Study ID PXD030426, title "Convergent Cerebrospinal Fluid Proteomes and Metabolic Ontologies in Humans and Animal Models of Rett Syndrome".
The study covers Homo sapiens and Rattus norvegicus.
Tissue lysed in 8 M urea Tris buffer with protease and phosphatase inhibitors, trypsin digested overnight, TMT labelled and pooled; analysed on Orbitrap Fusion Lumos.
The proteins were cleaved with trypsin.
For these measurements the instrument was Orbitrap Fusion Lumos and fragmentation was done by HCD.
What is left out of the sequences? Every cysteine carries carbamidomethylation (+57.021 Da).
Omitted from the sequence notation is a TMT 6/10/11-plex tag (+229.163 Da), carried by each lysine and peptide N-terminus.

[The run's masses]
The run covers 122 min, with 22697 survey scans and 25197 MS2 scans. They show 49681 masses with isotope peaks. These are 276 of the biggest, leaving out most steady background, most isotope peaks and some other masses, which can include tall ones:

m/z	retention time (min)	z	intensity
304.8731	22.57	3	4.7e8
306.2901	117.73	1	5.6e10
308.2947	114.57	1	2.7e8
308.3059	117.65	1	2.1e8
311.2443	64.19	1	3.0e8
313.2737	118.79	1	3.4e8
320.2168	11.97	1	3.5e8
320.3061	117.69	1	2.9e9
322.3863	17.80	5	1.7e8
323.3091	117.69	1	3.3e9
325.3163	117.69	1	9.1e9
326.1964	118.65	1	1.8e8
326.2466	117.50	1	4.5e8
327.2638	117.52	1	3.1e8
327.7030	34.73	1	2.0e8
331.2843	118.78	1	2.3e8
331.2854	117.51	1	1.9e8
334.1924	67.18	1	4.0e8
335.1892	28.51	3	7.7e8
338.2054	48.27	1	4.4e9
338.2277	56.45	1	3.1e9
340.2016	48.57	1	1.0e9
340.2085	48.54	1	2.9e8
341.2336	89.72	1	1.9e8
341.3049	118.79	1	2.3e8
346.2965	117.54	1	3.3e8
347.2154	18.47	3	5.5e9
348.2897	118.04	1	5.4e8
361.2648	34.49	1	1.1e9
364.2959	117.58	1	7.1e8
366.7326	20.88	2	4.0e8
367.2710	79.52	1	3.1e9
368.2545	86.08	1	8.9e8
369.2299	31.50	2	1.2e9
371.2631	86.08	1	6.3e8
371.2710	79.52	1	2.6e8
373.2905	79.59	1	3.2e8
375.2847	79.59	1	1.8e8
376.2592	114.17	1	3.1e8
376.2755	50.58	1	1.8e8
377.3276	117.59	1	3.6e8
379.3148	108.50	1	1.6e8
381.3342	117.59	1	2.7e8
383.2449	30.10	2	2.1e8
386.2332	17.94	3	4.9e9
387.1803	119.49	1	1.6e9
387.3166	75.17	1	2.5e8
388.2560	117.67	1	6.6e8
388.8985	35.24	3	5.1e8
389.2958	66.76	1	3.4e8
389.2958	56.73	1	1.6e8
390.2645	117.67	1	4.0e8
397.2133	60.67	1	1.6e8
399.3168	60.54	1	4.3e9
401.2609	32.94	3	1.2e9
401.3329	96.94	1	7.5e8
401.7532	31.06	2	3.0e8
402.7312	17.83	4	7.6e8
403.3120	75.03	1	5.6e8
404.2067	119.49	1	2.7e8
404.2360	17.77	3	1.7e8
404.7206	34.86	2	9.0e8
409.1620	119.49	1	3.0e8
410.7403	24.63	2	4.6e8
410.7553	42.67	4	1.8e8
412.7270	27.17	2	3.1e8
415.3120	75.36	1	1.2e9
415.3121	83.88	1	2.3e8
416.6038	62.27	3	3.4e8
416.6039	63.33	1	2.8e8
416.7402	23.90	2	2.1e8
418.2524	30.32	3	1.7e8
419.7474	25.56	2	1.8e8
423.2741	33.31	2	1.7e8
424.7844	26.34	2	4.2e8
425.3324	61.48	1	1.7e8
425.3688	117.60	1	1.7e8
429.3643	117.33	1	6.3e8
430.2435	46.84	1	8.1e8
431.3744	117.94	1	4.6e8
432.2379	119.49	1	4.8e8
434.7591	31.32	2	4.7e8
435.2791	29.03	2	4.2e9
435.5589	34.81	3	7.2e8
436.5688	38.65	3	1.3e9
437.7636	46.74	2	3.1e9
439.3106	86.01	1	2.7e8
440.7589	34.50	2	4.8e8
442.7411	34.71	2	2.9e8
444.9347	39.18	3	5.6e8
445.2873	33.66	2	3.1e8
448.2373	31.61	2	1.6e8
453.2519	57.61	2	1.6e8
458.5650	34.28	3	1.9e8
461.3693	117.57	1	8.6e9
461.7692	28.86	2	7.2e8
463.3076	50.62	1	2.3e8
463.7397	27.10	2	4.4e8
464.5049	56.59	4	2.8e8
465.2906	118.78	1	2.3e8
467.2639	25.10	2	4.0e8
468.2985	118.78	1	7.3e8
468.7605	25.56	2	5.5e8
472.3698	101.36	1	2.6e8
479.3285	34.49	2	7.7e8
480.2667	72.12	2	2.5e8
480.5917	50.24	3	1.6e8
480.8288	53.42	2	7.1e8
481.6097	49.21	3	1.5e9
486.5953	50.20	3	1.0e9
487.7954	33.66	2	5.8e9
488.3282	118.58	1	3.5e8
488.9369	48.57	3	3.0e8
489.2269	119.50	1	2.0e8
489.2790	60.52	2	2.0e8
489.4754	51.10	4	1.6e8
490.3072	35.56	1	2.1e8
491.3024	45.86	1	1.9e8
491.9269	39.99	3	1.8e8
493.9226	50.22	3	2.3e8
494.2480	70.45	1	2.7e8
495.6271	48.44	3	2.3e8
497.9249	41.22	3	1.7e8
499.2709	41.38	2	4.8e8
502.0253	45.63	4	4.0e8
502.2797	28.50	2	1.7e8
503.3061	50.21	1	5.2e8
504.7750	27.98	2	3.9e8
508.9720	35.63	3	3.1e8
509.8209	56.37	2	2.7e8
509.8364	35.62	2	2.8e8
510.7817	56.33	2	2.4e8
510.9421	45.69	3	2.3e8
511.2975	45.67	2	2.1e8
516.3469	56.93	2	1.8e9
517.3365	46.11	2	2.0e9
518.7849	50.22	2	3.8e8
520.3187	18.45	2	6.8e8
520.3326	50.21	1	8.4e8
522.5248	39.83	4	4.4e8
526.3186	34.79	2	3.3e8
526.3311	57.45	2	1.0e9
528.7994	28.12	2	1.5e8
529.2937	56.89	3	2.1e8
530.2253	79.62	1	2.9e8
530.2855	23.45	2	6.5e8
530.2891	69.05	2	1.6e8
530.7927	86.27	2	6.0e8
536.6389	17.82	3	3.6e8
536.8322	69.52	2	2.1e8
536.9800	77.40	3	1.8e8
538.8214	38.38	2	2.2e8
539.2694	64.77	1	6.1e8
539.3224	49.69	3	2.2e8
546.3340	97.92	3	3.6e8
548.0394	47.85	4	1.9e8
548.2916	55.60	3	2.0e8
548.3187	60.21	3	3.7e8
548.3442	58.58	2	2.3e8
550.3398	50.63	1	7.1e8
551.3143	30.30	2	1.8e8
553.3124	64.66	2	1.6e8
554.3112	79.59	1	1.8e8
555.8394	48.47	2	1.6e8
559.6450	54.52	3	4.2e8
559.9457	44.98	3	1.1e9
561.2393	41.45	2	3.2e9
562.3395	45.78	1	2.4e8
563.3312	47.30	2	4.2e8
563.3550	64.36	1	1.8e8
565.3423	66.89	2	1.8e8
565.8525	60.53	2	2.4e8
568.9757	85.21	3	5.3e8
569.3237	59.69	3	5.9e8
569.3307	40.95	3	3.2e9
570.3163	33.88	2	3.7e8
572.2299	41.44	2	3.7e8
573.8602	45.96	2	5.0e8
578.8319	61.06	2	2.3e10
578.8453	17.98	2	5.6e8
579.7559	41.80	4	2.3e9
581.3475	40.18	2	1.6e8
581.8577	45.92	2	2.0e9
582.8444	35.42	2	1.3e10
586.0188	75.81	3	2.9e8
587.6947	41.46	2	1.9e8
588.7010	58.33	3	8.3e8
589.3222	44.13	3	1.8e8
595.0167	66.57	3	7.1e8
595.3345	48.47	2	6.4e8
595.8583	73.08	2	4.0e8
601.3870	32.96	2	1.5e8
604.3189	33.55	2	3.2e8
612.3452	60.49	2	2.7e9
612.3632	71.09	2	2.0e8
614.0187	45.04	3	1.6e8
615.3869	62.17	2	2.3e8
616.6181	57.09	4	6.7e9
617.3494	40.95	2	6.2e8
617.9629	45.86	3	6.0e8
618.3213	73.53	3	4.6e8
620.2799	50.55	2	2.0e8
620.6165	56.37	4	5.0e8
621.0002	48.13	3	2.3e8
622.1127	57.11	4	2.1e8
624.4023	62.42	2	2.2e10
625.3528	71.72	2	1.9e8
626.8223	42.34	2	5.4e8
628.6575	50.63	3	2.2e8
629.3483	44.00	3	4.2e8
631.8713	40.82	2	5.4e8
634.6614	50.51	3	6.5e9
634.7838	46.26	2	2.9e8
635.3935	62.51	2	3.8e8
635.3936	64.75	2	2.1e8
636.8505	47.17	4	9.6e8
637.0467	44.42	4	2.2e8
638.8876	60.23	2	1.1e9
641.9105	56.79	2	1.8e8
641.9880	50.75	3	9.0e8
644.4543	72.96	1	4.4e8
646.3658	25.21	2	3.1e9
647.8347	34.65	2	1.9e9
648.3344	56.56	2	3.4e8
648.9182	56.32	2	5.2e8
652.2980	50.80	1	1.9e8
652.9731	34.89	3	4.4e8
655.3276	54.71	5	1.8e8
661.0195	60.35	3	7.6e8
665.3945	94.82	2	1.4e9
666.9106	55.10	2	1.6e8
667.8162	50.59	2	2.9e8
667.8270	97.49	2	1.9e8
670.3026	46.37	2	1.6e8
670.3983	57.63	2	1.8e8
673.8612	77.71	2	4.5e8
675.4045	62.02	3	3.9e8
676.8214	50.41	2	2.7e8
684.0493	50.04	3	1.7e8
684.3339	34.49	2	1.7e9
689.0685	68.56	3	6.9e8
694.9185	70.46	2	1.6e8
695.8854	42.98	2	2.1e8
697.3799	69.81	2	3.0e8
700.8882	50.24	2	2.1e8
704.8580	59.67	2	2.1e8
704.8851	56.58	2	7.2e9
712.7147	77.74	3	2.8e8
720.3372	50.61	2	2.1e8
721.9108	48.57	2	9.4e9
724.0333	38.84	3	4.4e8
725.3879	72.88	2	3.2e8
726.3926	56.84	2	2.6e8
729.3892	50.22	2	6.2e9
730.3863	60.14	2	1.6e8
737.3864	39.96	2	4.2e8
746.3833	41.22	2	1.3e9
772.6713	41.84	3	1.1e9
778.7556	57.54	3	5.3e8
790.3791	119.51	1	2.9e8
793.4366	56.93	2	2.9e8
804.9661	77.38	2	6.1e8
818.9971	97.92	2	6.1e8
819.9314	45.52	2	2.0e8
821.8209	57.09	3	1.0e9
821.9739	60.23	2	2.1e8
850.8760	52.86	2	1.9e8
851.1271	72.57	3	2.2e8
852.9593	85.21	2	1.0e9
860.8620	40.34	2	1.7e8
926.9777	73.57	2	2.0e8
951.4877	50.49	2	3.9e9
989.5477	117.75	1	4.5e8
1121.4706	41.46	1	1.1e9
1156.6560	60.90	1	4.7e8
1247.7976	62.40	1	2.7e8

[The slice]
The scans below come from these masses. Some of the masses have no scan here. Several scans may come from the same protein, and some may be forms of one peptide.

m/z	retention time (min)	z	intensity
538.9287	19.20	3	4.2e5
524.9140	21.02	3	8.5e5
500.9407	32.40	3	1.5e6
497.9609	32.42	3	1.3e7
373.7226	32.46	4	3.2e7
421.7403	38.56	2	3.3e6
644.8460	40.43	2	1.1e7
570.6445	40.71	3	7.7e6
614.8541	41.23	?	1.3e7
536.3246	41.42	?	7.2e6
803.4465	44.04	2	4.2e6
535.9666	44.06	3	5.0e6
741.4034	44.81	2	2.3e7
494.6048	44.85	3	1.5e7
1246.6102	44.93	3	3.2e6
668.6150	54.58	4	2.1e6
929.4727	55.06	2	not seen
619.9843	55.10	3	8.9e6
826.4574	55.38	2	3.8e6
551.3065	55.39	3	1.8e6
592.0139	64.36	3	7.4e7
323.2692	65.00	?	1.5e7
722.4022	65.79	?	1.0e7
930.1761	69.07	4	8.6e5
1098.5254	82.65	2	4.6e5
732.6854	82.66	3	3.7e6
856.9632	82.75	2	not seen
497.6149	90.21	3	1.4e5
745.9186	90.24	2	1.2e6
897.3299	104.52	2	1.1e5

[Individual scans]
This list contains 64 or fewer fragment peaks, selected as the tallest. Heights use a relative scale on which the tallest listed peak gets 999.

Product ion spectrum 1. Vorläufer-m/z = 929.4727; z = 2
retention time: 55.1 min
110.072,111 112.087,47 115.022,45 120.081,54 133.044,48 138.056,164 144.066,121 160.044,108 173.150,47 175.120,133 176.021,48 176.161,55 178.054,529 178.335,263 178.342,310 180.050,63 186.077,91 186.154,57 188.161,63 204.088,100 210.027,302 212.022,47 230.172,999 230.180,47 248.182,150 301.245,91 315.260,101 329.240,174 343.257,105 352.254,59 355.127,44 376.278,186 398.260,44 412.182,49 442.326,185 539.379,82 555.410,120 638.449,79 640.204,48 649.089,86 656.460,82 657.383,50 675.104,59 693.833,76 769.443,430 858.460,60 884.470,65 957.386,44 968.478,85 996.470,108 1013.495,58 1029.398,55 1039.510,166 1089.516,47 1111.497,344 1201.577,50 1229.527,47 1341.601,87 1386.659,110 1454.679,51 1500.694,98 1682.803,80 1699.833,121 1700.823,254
Putative peptide: LEGQMGEDGNSIK plus a sodium ion in place of a proton (+21.982 Da), site not determined - 0.90
Protein: Neural cell adhesion molecule 1 (NCAM1, P13591, Homo sapiens)
Ion assignments:
- 230.17: tag ion
- 315.26: a1
- 343.26: b1
- 376.28: y1
- 657.38: b4
- 693.83: y11++
- 884.47: y6
- 1111.50: b8
- 1201.58: y9
- 1386.66: y11

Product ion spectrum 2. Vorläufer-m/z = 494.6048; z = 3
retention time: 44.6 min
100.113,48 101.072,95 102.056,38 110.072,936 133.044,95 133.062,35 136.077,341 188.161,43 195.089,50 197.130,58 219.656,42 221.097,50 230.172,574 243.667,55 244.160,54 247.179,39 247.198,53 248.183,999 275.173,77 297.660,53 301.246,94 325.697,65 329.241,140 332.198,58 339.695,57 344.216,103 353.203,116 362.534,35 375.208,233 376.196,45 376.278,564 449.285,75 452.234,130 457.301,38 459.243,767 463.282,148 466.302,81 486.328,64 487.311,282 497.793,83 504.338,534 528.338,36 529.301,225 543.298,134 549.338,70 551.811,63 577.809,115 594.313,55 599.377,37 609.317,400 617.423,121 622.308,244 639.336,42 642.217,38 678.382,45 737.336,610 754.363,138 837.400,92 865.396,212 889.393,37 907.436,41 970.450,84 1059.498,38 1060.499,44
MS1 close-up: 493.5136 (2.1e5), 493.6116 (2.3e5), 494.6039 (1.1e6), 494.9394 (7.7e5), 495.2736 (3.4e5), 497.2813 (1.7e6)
Putative peptide: NDYDQLQK - 0.99
Protein: Desmoplakin (DSP, P15924, Homo sapiens)
Ion assignments:
- 101.07: immonium Q
- 136.08: immonium Y
- 230.17: tag ion
- 244.16: y2-NH3++
- 344.22: b1
- 376.28: y1
- 459.24: b2
- 486.33: y2-H2O
- 487.31: y2-NH3
- 504.34: y2
- 594.31: a3
- 617.42: y3
- 622.31: b3
- 737.34: b4
- 837.40: a5
- 865.40: b5

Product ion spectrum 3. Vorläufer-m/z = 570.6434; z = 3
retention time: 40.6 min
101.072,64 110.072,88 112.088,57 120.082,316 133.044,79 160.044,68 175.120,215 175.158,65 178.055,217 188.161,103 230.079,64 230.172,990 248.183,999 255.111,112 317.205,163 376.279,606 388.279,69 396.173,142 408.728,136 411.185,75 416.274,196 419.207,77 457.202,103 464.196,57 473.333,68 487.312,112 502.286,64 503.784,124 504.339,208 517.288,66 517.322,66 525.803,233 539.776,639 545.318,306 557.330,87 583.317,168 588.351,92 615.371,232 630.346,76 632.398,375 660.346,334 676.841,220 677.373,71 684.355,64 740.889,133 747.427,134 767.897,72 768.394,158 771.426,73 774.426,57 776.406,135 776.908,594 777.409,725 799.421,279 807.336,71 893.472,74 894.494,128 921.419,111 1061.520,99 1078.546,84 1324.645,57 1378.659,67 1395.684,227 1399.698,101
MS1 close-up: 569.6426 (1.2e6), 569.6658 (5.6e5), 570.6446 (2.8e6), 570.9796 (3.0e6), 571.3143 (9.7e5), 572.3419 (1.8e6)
Putative peptide: SVEDRFDQQK - 0.99
Protein: Desmoplakin (DSP, P15924, Homo sapiens)
Ion assignments:
- 101.07: immonium Q
- 112.09: immonium R-NH3
- 120.08: immonium F
- 230.17: tag ion
- 317.21: b1
- 376.28: y1
- 388.28: a2
- 408.73: b5++
- 416.27: b2
- 419.21: int DRF
- 487.31: y2-NH3
- 504.34: y2
- 517.29: y6-NH3++
- 517.32: a3
- 525.80: y6++
- 539.78: b7++
- 545.32: b3
- 583.32: y7++
- 615.37: y3-NH3
- 632.40: y3
- 660.35: b4
- 747.43: y4
- 799.42: b5-NH3
- 894.49: y5
- 1061.52: b7-NH3
- 1078.55: b7

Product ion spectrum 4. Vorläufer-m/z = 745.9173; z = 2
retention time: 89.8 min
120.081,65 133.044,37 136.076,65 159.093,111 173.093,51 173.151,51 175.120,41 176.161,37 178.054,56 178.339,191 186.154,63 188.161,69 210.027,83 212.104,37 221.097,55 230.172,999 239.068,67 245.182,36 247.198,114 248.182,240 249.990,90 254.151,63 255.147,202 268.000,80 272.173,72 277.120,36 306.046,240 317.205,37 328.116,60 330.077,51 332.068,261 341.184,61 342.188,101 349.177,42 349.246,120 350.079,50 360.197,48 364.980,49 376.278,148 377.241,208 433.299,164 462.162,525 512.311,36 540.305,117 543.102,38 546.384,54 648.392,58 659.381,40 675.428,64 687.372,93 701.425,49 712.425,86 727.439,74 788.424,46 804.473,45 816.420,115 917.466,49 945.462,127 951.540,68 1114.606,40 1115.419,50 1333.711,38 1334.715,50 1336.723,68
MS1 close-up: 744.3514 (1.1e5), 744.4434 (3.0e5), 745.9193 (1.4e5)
Putative peptide: FYFEELGK - 0.99
Protein: Polypeptide N-acetylgalactosaminyltransferase 2 (GALNT2, Q10471, Homo sapiens)
Ion assignments:
- 120.08: immonium F
- 136.08: immonium Y
- 230.17: tag ion
- 349.25: a1
- 376.28: y1
- 377.24: b1
- 433.30: y2
- 512.31: a2
- 540.31: b2
- 546.38: y3
- 659.38: a3
- 675.43: y4
- 687.37: b3
- 788.42: a4
- 804.47: y5
- 816.42: b4
- 917.47: a5
- 945.46: b5
- 951.54: y6
- 1114.61: y7

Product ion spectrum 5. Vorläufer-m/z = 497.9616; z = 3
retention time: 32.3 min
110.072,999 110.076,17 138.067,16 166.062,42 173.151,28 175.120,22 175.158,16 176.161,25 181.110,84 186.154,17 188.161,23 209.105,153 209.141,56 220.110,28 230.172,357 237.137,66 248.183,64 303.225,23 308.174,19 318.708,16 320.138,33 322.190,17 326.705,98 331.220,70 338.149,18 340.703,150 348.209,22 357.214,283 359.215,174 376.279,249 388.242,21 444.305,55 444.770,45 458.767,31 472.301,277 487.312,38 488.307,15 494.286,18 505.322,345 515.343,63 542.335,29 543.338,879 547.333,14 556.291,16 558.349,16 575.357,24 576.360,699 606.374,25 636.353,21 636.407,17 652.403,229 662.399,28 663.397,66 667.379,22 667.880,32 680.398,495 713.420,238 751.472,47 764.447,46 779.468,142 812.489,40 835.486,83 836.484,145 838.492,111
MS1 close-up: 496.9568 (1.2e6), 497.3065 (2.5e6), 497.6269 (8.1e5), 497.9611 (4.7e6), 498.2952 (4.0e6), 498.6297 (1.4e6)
Putative peptide: EIAHVHAEK - 0.99
Protein: Armadillo-like helical domain-containing protein 4 (ARMH4, Q86TY3, Homo sapiens)
Ion assignments:
- 110.07: immonium H
- 181.11: int AH-CO
- 209.11: int AH
- 209.14: int HV-CO
- 230.17: tag ion
- 237.14: int HV
- 308.17: int AHV
- 320.14: int HAE-H2O
- 322.19: int IAH
- 331.22: a1
- 338.15: int HAE
- 340.70: b4++
- 348.21: y4-H2O++
- 357.21: y4++
- 359.22: b1
- 376.28: y1
- 444.31: a2
- 458.77: b6++
- 472.30: b2
- 487.31: y2-H2O
- 494.29: b7++
- 505.32: y2
- 515.34: a3
- 543.34: b3
- 558.35: y3-H2O
- 576.36: y3
- 652.40: a4
- 680.40: b4
- 713.42: y4
- 751.47: a5
- 779.47: b5
- 812.49: y5

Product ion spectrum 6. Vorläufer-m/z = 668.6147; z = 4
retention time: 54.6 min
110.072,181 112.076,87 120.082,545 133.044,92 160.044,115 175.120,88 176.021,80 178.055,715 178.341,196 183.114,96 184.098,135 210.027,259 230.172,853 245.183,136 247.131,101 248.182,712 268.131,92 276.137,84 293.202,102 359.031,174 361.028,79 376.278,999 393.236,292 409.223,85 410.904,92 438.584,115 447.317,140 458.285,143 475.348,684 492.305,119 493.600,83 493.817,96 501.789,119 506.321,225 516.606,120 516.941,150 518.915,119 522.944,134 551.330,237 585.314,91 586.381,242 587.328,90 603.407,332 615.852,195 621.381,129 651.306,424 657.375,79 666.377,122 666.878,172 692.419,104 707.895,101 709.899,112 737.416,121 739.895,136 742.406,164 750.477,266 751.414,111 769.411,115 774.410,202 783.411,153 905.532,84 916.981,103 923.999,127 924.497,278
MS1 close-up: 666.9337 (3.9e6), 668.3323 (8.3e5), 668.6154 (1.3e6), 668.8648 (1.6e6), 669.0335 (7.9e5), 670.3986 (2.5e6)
Putative peptide: YVHKDETM[+15.9949]SPSTAFQVK - 0.99
Protein: Contactin-1 (CNTN1, Q12860, Homo sapiens)
Ion assignments:
- 110.07: immonium H
- 120.08: immonium F
- 230.17: tag ion
- 276.14: int FQ
- 376.28: y1
- 393.24: b1
- 410.90: b6+++
- 475.35: y2
- 492.31: b2
- 493.60: b8+++
- 493.82: b4++
- 551.33: b5++
- 586.38: y3-NH3
- 603.41: y3
- 615.85: b6++
- 657.38: b7-H2O++
- 666.38: b7++
- 666.88: b7++ M+1
- 739.90: b8++
- 750.48: y4
- 774.41: b9-H2O++
- 783.41: b9++
- 905.53: y6-NH3
- 916.98: b12-H2O++

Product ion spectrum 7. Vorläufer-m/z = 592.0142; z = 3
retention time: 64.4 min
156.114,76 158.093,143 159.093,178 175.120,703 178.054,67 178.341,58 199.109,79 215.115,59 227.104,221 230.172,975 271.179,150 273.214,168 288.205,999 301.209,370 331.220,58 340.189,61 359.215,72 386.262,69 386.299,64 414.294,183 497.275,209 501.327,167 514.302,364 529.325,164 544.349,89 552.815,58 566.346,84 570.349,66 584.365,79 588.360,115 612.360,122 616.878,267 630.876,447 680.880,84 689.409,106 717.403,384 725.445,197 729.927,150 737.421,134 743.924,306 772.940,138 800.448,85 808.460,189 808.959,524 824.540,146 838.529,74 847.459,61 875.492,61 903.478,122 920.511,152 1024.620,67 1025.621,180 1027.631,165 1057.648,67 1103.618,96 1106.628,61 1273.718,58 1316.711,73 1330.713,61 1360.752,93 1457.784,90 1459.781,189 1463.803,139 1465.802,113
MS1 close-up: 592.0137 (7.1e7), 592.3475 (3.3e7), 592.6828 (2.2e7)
Putative peptide: ALSSEWKPEIR - 0.99
Protein: Neural cell adhesion molecule 1 (NCAM1, P13591, Homo sapiens)
Ion assignments:
- 158.09: y1-NH3
- 159.09: immonium W
- 175.12: y1
- 199.11: int PE-CO
- 227.10: int PE
- 230.17: tag ion
- 271.18: y2-NH3
- 273.21: a1
- 288.21: y2
- 301.21: b1
- 340.19: int PEI
- 386.30: a2
- 414.29: b2
- 497.28: y4-NH3
- 501.33: b3
- 514.30: y4
- 529.33: y6++
- 544.35: int WK
- 570.35: b4-H2O
- 584.37: int KPE
- 588.36: b4
- 630.88: b7++
- 680.88: y9++
- 689.41: a5
- 717.40: b5
- 737.42: y10++
- 743.92: b9++
- 875.49: a6
- 903.48: b6
- 1057.65: y6
- 1273.72: y8
- 1360.75: y9
Another precursor seems to contribute: EGPVLILGR, 2+, precursor 591.87. Ions: b4 612.36, b5 725.45, y8 824.54, b6 838.53

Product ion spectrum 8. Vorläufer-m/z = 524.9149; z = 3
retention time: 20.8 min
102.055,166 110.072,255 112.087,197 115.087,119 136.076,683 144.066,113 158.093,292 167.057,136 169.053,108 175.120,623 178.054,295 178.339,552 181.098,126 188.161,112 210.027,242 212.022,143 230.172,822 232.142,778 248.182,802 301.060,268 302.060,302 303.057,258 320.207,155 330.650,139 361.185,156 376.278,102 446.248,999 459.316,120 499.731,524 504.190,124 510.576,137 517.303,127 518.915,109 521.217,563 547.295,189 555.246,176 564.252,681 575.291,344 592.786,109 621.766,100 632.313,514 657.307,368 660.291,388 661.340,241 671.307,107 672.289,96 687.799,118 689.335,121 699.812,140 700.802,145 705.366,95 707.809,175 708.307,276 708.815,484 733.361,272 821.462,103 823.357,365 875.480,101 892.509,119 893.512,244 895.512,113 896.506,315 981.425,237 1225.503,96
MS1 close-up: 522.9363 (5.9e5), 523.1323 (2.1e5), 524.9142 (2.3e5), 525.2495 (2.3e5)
Putative peptide: TDEGTYRCEGR - 0.99
Protein: Neural cell adhesion molecule 1 (NCAM1, P13591, Homo sapiens)
Ion assignments:
- 102.06: immonium E
- 112.09: immonium R-NH3
- 136.08: immonium Y
- 158.09: y1-NH3
- 175.12: y1
- 181.10: y3++
- 230.17: tag ion
- 232.14: y2
- 330.65: y5-NH3++
- 361.19: y3
- 446.25: b2
- 499.73: y8++
- 504.19: y4-NH3
- 518.92: p-H2O+++
- 521.22: y4
- 547.30: a3
- 555.25: y9-H2O++
- 564.25: y9++
- 575.29: b3
- 621.77: y10++
- 632.31: b4
- 660.29: y5-NH3
- 671.31: b9++
- 699.81: b10++
- 705.37: a5
- 733.36: b5
- 823.36: y6-NH3
- 981.43: y8-NH3
- 1225.50: y10-NH3

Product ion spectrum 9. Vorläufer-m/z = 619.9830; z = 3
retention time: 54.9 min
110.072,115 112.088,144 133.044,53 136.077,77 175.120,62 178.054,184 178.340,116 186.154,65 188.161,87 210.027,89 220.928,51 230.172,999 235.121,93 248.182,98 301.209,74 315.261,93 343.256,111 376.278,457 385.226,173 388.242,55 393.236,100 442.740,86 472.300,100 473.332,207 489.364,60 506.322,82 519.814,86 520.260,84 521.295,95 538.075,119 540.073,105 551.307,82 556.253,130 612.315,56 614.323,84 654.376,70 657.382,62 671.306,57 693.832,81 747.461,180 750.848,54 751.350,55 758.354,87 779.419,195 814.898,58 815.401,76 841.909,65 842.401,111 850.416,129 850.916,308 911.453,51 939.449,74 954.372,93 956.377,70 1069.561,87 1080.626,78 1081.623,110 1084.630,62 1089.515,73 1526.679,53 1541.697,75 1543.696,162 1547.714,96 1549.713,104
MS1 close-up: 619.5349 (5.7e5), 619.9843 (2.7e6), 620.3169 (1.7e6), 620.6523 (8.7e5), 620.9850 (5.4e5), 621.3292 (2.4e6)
The same neutral mass as scan 1, in a different charge state and at about the same time. Shared peaks include that scan's b1, b4, y1 and y11++.
Putative peptide: LEGQMGEDGNSIK with a sodium ion in place of a proton (+21.982 Da); the site is not settled - 0.90
Protein: Neural cell adhesion molecule 1 (NCAM1, P13591, Homo sapiens)
Ion assignments:
- 230.17: tag ion
- 315.26: a1
- 343.26: b1
- 376.28: y1
- 442.74: y6++
- 472.30: b2
- 489.36: y2
- 657.38: b4
- 693.83: y11++
- 747.46: y5
- 758.35: y12++

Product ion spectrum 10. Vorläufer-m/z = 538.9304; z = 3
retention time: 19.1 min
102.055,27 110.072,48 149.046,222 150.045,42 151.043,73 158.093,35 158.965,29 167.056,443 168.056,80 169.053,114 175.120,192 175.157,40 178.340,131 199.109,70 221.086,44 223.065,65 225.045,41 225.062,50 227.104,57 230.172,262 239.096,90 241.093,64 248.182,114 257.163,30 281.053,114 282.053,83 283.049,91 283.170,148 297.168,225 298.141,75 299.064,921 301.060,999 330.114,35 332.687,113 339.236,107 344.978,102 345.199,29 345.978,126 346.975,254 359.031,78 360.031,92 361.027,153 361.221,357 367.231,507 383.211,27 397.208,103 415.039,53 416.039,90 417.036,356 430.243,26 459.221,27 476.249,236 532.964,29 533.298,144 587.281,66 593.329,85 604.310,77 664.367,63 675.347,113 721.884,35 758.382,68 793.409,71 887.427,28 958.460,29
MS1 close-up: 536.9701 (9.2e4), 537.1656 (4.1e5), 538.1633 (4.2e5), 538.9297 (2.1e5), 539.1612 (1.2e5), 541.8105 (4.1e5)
Putative peptide: HPEAEM[+15.9949]AQN[+0.9840]SVR - 0.99
Protein: Junction plakoglobin (JUP, P14923, Homo sapiens)
Ion assignments:
- 102.06: immonium E
- 110.07: immonium H
- 158.09: y1-NH3
- 175.12: y1
- 230.17: tag ion
- 257.16: y2-NH3
- 297.17: b3++
- 298.14: int PEA
- 332.69: b4++
- 339.24: a1
- 361.22: y3
- 367.23: b1
- 397.21: b5++
- 459.22: y4-NH3
- 476.25: y4
- 587.28: y5-NH3
- 593.33: b3
- 604.31: y5
- 664.37: b4
- 675.35: y6
- 758.38: y7-CH4SO
- 793.41: b5
- 887.43: y8-CH4SO
- 958.46: y9-CH4SO

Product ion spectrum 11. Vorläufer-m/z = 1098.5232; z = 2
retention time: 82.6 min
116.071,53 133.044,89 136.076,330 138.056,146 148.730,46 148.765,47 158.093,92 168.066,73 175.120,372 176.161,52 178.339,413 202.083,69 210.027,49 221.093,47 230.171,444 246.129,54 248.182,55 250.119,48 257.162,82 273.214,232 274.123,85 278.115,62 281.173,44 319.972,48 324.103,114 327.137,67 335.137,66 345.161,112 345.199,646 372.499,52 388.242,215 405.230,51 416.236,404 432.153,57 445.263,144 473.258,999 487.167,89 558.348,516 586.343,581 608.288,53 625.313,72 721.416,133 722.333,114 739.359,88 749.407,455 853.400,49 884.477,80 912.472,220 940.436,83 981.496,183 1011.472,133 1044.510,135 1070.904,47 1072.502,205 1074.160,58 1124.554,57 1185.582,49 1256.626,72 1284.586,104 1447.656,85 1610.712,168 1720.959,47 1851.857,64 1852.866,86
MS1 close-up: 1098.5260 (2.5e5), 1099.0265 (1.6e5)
Putative peptide: DAGIYYCLASNNYGMVR - 0.99
Protein: Contactin-1 (CNTN1, Q12860, Homo sapiens)
Ion assignments:
- 133.04: immonium C(cam)
- 136.08: immonium Y
- 158.09: y1-NH3
- 175.12: y1
- 202.08: int SN
- 221.09: int YG
- 230.17: tag ion
- 246.13: int CL-CO
- 250.12: int NY-CO
- 257.16: y2-NH3
- 274.12: int CL
- 278.12: int NY
- 324.10: int YC
- 327.14: int YY
- 335.14: int NYG
- 345.16: int CLA
- 345.20: b1
- 388.24: a2
- 405.23: y3
- 416.24: b2
- 445.26: a3
- 473.26: b3
- 487.17: int YYC
- 558.35: a4
- 586.34: b4
- 608.29: y5-NH3
- 625.31: y5
- 721.42: a5
- 722.33: y6-NH3
- 739.36: y6
- 749.41: b5
- 853.40: y7
- 884.48: a6
- 912.47: b6
- 940.44: y8
- 1011.47: y9
- 1044.51: a7
- 1072.50: b7
- 1124.55: y10
- 1185.58: b8
- 1256.63: b9
- 1284.59: y11
- 1447.66: y12
- 1610.71: y13
- 1851.86: y16
- 1852.87: y16 M+1

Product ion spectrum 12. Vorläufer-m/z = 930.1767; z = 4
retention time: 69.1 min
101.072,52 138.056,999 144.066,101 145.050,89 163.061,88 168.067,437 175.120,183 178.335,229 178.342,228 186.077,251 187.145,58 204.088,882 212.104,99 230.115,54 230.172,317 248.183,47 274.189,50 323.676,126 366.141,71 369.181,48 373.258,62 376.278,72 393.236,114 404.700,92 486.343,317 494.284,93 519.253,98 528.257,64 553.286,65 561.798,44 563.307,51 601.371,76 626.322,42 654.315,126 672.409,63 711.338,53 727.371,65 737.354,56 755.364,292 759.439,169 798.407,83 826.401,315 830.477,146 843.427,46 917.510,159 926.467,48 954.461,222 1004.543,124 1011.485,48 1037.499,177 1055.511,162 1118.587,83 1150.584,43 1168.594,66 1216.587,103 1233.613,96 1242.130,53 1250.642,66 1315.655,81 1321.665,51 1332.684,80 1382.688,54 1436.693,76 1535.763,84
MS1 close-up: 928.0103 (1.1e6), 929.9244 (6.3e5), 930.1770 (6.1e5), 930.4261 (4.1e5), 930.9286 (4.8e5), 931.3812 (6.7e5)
Putative peptide: no peptide assigned

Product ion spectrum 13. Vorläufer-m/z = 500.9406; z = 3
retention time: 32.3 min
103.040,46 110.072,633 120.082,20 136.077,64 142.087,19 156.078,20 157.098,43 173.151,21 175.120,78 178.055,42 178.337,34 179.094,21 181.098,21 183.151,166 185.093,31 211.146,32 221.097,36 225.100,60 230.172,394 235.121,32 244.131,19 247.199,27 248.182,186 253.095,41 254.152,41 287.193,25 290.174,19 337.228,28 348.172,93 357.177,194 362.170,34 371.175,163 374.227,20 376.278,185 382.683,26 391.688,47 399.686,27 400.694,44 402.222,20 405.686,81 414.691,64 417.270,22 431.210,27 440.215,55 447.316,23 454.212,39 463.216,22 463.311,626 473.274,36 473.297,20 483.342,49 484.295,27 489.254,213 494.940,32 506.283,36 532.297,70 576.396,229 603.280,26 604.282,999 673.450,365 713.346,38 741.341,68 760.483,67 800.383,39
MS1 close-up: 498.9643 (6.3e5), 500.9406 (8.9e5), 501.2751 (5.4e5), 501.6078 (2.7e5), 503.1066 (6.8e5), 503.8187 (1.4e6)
Putative peptide: GSDN[+0.9840]HSPISK - 0.99
Protein: Contactin-1 (CNTN1, Q12860, Homo sapiens)
Ion assignments:
- 110.07: immonium H
- 157.10: int SP-CO
- 183.15: int PI-CO
- 185.09: int SP
- 211.15: int PI
- 225.10: int HS
- 230.17: tag ion
- 253.10: int N[+0.9840]H
- 287.19: b1
- 337.23: y4++
- 362.17: b5-H2O++
- 371.18: b5++
- 374.23: b2
- 376.28: y1
- 405.69: b6-H2O++
- 414.69: b6++
- 454.21: b7-H2O++
- 463.22: b7++
- 463.31: y2
- 489.25: b3
- 494.94: p-H2O+++
- 576.40: y3
- 604.28: b4
- 673.45: y4
- 713.35: a5
- 741.34: b5
- 760.48: y5

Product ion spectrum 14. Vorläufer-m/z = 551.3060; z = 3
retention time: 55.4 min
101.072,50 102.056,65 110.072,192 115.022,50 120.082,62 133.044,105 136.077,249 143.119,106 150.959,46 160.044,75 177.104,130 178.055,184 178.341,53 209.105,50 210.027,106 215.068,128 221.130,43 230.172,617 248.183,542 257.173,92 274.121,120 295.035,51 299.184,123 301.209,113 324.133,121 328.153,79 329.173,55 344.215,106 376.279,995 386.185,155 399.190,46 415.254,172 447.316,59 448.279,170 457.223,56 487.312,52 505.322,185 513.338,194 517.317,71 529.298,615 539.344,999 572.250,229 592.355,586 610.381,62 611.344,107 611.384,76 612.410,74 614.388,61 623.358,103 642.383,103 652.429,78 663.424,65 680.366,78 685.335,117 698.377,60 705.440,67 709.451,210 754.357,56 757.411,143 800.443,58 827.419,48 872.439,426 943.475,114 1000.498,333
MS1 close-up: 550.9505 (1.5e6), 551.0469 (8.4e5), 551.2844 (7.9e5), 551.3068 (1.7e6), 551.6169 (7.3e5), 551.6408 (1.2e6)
Putative peptide: NANIDDAGIYK - 0.99
Protein: Neural cell adhesion molecule 1 (NCAM1, P13591, Homo sapiens)
Ion assignments:
- 136.08: immonium Y
- 230.17: tag ion
- 344.22: b1
- 376.28: y1
- 415.25: b2
- 529.30: b3
- 539.34: y2
- 614.39: a4
- 642.38: b4
- 652.43: y3
- 709.45: y4
- 757.41: b5
- 872.44: b6
- 943.48: b7
- 1000.50: b8

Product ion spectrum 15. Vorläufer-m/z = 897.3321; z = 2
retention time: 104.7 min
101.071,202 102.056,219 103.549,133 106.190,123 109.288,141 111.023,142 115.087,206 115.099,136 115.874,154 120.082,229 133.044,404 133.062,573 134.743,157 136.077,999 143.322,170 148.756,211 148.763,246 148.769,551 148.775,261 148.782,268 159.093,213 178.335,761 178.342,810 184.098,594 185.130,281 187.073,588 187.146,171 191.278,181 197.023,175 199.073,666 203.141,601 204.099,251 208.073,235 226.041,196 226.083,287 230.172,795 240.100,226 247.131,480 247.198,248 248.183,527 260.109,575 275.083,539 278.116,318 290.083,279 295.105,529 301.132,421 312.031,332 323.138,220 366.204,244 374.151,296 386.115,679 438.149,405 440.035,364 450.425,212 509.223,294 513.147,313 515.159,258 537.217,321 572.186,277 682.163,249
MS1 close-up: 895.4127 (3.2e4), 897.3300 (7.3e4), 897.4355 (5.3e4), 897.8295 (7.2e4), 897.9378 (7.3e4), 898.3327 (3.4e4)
Putative peptide: no confident match

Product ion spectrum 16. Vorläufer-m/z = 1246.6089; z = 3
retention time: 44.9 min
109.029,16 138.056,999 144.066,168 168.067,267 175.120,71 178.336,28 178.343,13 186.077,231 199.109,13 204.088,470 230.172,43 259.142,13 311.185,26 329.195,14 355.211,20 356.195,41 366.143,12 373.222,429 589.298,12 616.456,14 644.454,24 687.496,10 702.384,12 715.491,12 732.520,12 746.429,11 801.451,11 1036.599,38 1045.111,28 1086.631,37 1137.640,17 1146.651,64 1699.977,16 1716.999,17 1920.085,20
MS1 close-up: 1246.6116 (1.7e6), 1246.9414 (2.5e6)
Putative peptide: GKANSTGTLVITDPTR with an N-glycan of about 1648 Da, composition not settled, taking the precursor as the M+1 isotope peak - 0.90
Protein: Contactin-1 (CNTN1, Q12860, Homo sapiens)
Ion assignments:
- 138.06: HexNAc fragment oxonium
- 144.07: HexNAc fragment oxonium
- 168.07: HexNAc-2H2O oxonium
- 175.12: y1
- 186.08: HexNAc-H2O oxonium
- 199.11: int PT
- 204.09: HexNAc oxonium
- 230.17: tag ion
- 259.14: y2-NH3
- 355.21: y3-H2O
- 356.20: y3-NH3
- 366.14: HexHexNAc oxonium
- 373.22: y3
- 589.30: y5
- 616.46: a2
- 644.45: b2
- 687.50: a3
- 702.38: y6
- 715.49: b3
- 801.45: y7
- 1045.11: Y0++
- 1146.65: Y1++
- 1699.98: b13-NH3
- 1717.00: b13

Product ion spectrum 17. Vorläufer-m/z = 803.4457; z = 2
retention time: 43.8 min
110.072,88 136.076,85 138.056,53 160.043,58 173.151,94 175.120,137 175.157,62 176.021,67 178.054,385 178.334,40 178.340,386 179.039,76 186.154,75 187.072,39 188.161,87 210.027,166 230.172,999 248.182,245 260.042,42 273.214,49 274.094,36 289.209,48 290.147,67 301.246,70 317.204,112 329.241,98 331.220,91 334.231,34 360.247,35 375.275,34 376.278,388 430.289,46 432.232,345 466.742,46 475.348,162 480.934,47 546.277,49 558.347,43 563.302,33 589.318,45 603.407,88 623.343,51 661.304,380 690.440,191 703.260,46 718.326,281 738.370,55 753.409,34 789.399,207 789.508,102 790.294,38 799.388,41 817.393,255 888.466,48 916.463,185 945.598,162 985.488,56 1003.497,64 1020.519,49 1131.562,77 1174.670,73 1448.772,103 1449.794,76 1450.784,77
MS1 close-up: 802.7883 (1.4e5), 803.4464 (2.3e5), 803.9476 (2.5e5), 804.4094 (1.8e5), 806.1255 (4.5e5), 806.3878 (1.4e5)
Putative peptide: SDGGDGVVSQVK - 0.99
Protein: Contactin-1 (CNTN1, Q12860, Homo sapiens)
Ion assignments:
- 230.17: tag ion
- 289.21: a1
- 317.20: b1
- 376.28: y1
- 432.23: b2
- 475.35: y2
- 546.28: b4
- 603.41: y3
- 661.30: b5
- 690.44: y4
- 718.33: b6
- 789.40: a7
- 789.51: y5
- 799.39: b7-H2O
- 817.39: b7
- 888.47: a8
- 916.46: b8
- 945.60: y7
- 985.49: b9-H2O
- 1003.50: b9
- 1131.56: b10
- 1174.67: y10

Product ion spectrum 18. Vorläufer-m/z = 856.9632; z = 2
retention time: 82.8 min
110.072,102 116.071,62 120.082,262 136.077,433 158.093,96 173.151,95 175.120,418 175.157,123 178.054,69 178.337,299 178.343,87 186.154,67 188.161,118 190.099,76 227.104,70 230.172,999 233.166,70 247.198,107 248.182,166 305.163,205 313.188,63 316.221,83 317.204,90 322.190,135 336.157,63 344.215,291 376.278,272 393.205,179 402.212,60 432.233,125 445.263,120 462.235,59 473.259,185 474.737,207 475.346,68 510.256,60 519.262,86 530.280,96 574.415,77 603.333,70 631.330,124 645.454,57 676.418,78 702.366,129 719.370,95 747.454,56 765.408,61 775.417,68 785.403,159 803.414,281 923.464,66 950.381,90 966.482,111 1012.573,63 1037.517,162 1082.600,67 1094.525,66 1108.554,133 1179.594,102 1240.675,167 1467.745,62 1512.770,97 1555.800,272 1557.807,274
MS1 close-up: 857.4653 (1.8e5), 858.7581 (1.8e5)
Putative peptide: NEGTATYAAAVLFR - 0.99
Protein: Junction plakoglobin (JUP, P14923, Homo sapiens)
Ion assignments:
- 120.08: immonium F
- 136.08: immonium Y
- 158.09: y1-NH3
- 175.12: y1
- 230.17: tag ion
- 305.16: y2-NH3
- 313.19: int AAAV
- 316.22: a1
- 322.19: y2
- 336.16: int ATY
- 344.22: b1
- 445.26: a2
- 473.26: b2
- 530.28: b3
- 603.33: a4
- 631.33: b4
- 676.42: y6
- 702.37: b5
- 747.45: y7
- 775.42: a6
- 785.40: b6-H2O
- 803.41: b6
- 966.48: b7
- 1037.52: b8
- 1082.60: y10
- 1108.55: b9
- 1179.59: b10
- 1240.68: y12

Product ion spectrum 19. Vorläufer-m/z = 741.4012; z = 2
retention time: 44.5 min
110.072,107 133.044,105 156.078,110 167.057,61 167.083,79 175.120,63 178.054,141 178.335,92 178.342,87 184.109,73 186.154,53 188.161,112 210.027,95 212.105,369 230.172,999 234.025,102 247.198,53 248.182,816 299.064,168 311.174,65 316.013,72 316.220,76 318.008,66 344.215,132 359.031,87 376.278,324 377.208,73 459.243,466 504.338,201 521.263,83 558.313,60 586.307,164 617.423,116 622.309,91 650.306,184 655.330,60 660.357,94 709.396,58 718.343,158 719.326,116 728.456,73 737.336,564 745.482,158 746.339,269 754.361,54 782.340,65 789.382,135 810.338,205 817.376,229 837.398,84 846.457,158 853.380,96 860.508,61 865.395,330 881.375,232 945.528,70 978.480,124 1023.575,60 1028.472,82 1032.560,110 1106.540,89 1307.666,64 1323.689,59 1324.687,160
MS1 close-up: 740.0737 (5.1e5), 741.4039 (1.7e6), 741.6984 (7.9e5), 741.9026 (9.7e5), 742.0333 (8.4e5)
Same neutral mass as scan 2, in a different charge state and at about the same time. Shared peaks include that scan's b1, b2, b3, b4, b5, y1, y2 and y3.
Putative peptide: NDYDQLQK - 0.99
Protein: Desmoplakin (DSP, P15924, Homo sapiens)
Ion assignments:
- 230.17: tag ion
- 316.22: a1
- 344.22: b1
- 376.28: y1
- 459.24: b2
- 504.34: y2
- 617.42: y3
- 622.31: b3
- 719.33: b4-H2O
- 728.46: y4-NH3
- 737.34: b4
- 745.48: y4
- 837.40: a5
- 860.51: y5
- 865.40: b5
- 978.48: b6
- 1023.58: y6
- 1106.54: b7

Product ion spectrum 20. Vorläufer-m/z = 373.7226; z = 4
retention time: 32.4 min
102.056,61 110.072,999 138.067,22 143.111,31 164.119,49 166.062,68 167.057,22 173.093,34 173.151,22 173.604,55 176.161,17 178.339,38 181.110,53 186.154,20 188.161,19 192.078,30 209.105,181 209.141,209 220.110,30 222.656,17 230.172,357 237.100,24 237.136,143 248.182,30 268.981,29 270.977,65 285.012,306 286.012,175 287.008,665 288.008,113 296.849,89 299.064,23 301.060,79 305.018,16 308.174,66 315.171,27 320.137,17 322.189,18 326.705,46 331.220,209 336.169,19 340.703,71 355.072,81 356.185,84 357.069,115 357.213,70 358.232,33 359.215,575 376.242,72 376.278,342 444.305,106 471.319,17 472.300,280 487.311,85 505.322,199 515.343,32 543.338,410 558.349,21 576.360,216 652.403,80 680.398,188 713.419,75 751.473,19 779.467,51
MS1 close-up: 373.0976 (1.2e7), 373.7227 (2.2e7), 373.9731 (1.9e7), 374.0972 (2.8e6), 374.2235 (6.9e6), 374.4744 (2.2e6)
The same neutral mass as scan 5, at another charge and at about the same time. Recurring here: that scan's b4, b4++, b5, y1, y2, y3, y4 and y4++.
Putative peptide: EIAHVHAEK - 0.99
Protein: Armadillo-like helical domain-containing protein 4 (ARMH4, Q86TY3, Homo sapiens)
Ion assignments:
- 102.06: immonium E
- 110.07: immonium H
- 181.11: int AH-CO
- 209.11: int AH
- 209.14: int HV-CO
- 230.17: tag ion
- 237.14: int HV
- 308.17: int AHV
- 322.19: int IAH
- 331.22: a1
- 340.70: b4++
- 357.21: y4++
- 359.22: b1
- 376.28: y1
- 444.31: a2
- 472.30: b2
- 487.31: y2-H2O
- 505.32: y2
- 515.34: a3
- 543.34: b3
- 558.35: y3-H2O
- 576.36: y3
- 652.40: a4
- 680.40: b4
- 713.42: y4
- 751.47: a5
- 779.47: b5

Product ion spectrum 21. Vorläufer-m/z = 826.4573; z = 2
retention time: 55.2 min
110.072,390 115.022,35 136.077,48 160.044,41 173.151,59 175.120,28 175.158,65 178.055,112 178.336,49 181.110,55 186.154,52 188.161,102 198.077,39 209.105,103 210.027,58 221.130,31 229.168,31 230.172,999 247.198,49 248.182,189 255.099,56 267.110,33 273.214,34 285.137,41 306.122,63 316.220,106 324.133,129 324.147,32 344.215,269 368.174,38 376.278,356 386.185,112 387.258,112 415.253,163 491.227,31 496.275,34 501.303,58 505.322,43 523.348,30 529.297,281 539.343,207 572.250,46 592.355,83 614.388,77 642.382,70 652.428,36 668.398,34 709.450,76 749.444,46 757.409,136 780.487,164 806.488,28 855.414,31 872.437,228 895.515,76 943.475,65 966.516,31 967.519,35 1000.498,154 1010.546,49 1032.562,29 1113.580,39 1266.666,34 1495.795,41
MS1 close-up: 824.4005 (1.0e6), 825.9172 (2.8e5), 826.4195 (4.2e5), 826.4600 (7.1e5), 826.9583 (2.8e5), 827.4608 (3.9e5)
The same neutral mass as scan 14, at another charge and at about the same time. Shared peaks include scan 14's b5, b6, b7, b8, y1, y2, y3 and y4.
Putative peptide: NANIDDAGIYK - 0.99
Protein: Neural cell adhesion molecule 1 (NCAM1, P13591, Homo sapiens)
Ion assignments:
- 136.08: immonium Y
- 230.17: tag ion
- 316.22: a1
- 344.22: b1
- 376.28: y1
- 387.26: a2
- 415.25: b2
- 501.30: a3
- 529.30: b3
- 539.34: y2
- 614.39: a4
- 642.38: b4
- 652.43: y3
- 709.45: y4
- 757.41: b5
- 780.49: y5
- 855.41: b6-NH3
- 872.44: b6
- 895.52: y6
- 943.48: b7
- 1000.50: b8
- 1010.55: y7
- 1113.58: b9

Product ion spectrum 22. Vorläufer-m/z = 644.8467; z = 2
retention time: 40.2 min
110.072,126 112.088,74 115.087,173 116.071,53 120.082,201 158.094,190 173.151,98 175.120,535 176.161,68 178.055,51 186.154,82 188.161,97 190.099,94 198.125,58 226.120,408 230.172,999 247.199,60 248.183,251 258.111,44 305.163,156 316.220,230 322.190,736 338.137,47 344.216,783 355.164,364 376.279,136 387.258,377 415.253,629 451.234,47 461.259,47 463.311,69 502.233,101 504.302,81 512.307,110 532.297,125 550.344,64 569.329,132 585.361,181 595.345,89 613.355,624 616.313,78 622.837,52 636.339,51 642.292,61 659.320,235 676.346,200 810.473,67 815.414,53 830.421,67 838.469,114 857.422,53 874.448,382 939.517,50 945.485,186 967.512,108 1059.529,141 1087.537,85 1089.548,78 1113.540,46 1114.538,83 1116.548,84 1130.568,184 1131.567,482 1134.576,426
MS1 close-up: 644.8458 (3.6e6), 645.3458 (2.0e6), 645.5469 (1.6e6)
Putative peptide: NAPTPQEFR - 0.99
Protein: Neural cell adhesion molecule 1 (NCAM1, P13591, Homo sapiens)
Ion assignments:
- 112.09: immonium R-NH3
- 120.08: immonium F
- 158.09: y1-NH3
- 175.12: y1
- 198.13: int PQ-CO
- 226.12: int PQ
- 230.17: tag ion
- 258.11: int QE
- 305.16: y2-NH3
- 316.22: a1
- 322.19: y2
- 344.22: b1
- 355.16: int PQE
- 387.26: a2
- 415.25: b2
- 451.23: y3
- 502.23: int PQEF
- 512.31: b3
- 585.36: a4
- 595.35: b4-H2O
- 613.36: b4
- 636.34: p-NH3++
- 659.32: y5-NH3
- 676.35: y5
- 810.47: a6
- 838.47: b6
- 857.42: y7-NH3
- 874.45: y7
- 939.52: a7
- 945.49: y8
- 967.51: b7

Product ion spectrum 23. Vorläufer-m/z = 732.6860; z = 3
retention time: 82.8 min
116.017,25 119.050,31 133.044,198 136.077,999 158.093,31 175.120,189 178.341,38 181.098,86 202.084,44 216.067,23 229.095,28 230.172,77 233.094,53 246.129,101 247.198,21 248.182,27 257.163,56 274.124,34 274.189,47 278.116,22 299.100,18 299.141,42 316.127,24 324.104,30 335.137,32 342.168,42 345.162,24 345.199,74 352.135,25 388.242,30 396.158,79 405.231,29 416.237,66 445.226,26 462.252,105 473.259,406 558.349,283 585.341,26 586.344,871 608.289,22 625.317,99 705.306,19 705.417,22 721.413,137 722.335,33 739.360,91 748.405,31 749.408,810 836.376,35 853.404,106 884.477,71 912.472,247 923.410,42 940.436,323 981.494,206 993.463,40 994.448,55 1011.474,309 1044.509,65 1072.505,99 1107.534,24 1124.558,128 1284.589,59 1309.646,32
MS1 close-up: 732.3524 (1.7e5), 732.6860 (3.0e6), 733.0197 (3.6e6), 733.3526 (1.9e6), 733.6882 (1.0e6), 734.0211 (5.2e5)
Same neutral mass as scan 11, in a different charge state and at about the same time. Recurring here: scan 11's y3, y5, y6, y7, y8, y9, y10 and y11.
Putative peptide: DAGIYYCLASNNYGMVR - 0.99
Protein: Contactin-1 (CNTN1, Q12860, Homo sapiens)
Ion assignments:
- 133.04: immonium C(cam)
- 136.08: immonium Y
- 158.09: y1-NH3
- 175.12: y1
- 202.08: int SN
- 229.10: int NN
- 230.17: tag ion
- 246.13: int CL-CO
- 257.16: y2-NH3
- 274.12: int CL
- 274.19: y2
- 278.12: int NY
- 316.13: int SNN
- 324.10: int YC
- 335.14: int NYG
- 345.16: int CLA
- 345.20: b1
- 352.14: int YGM
- 388.24: a2
- 405.23: y3
- 416.24: b2
- 445.23: y4-NH3
- 462.25: y4
- 473.26: b3
- 558.35: a4
- 586.34: b4
- 608.29: y5-NH3
- 625.32: y5
- 721.41: a5
- 722.34: y6-NH3
- 739.36: y6
- 749.41: b5
- 836.38: y7-NH3
- 853.40: y7
- 884.48: a6
- 912.47: b6
- 923.41: y8-NH3
- 940.44: y8
- 993.46: y9-H2O
- 994.45: y9-NH3
- 1011.47: y9
- 1044.51: a7
- 1072.51: b7
- 1107.53: y10-NH3
- 1124.56: y10
- 1284.59: y11

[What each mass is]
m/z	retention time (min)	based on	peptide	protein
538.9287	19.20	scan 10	HPEAEM[+15.9949]AQN[+0.9840]SVR	JUP
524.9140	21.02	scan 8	TDEGTYRCEGR	NCAM1
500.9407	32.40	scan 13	GSDN[+0.9840]HSPISK	CNTN1
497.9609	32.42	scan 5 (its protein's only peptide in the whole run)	EIAHVHAEK	ARMH4 (rests on one peptide)
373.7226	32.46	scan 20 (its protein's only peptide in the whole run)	EIAHVHAEK	ARMH4 (rests on one peptide)
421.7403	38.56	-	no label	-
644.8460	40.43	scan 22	NAPTPQEFR	NCAM1
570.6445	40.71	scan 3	SVEDRFDQQK	DSP
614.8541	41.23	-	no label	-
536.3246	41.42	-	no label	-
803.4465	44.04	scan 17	SDGGDGVVSQVK	CNTN1
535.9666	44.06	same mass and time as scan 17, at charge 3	SDGGDGVVSQVK	CNTN1
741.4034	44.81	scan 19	NDYDQLQK	DSP
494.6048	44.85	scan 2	NDYDQLQK	DSP
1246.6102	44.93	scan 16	GKANSTGTLVITDPTR, glycosylated (about 1648 Da of glycan, composition uncertain), taking the precursor as the M+1 isotope peak	CNTN1
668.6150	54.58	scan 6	YVHKDETM[+15.9949]SPSTAFQVK	CNTN1
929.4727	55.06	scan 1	LEGQMGEDGNSIK, carrying a sodium ion in place of a proton (+21.982 Da) at an undetermined site	NCAM1
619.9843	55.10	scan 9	LEGQMGEDGNSIK, carrying a sodium ion in place of a proton (+21.982 Da) at an undetermined site	NCAM1
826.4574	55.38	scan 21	NANIDDAGIYK	NCAM1
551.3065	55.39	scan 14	NANIDDAGIYK	NCAM1
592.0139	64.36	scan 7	ALSSEWKPEIR	NCAM1
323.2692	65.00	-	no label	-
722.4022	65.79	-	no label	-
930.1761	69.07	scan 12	no label	-
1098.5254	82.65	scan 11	DAGIYYCLASNNYGMVR	CNTN1
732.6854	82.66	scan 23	DAGIYYCLASNNYGMVR	CNTN1
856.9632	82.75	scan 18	NEGTATYAAAVLFR	JUP
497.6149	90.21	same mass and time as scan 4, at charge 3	FYFEELGK	GALNT2
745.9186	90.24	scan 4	FYFEELGK	GALNT2
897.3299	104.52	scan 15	no label	-

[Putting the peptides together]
- Scans 1, 7, 8, 9, 14, 21 and 22: 5 peptides of Neural cell adhesion molecule 1 (NCAM1, P13591, Homo sapiens). These scans cover residues 85-95, 122-130, 182-192, 617-629 and 651-661 of its 858 residues.
- Scans 2, 3 and 19: 2 peptides of Desmoplakin (DSP, P15924, Homo sapiens). These scans cover residues 1127-1144 of its 2871 residues.
- Scans 6, 11, 13, 16, 17 and 23: 5 peptides of Contactin-1 (CNTN1, Q12860, Homo sapiens). These scans cover residues 108-124, 491-506, 627-636, 767-783 and 980-991 of its 1018 residues.
- Scans 10 and 18: 2 peptides of Junction plakoglobin (JUP, P14923, Homo sapiens). These scans cover residues 466-477 and 638-651 of its 745 residues.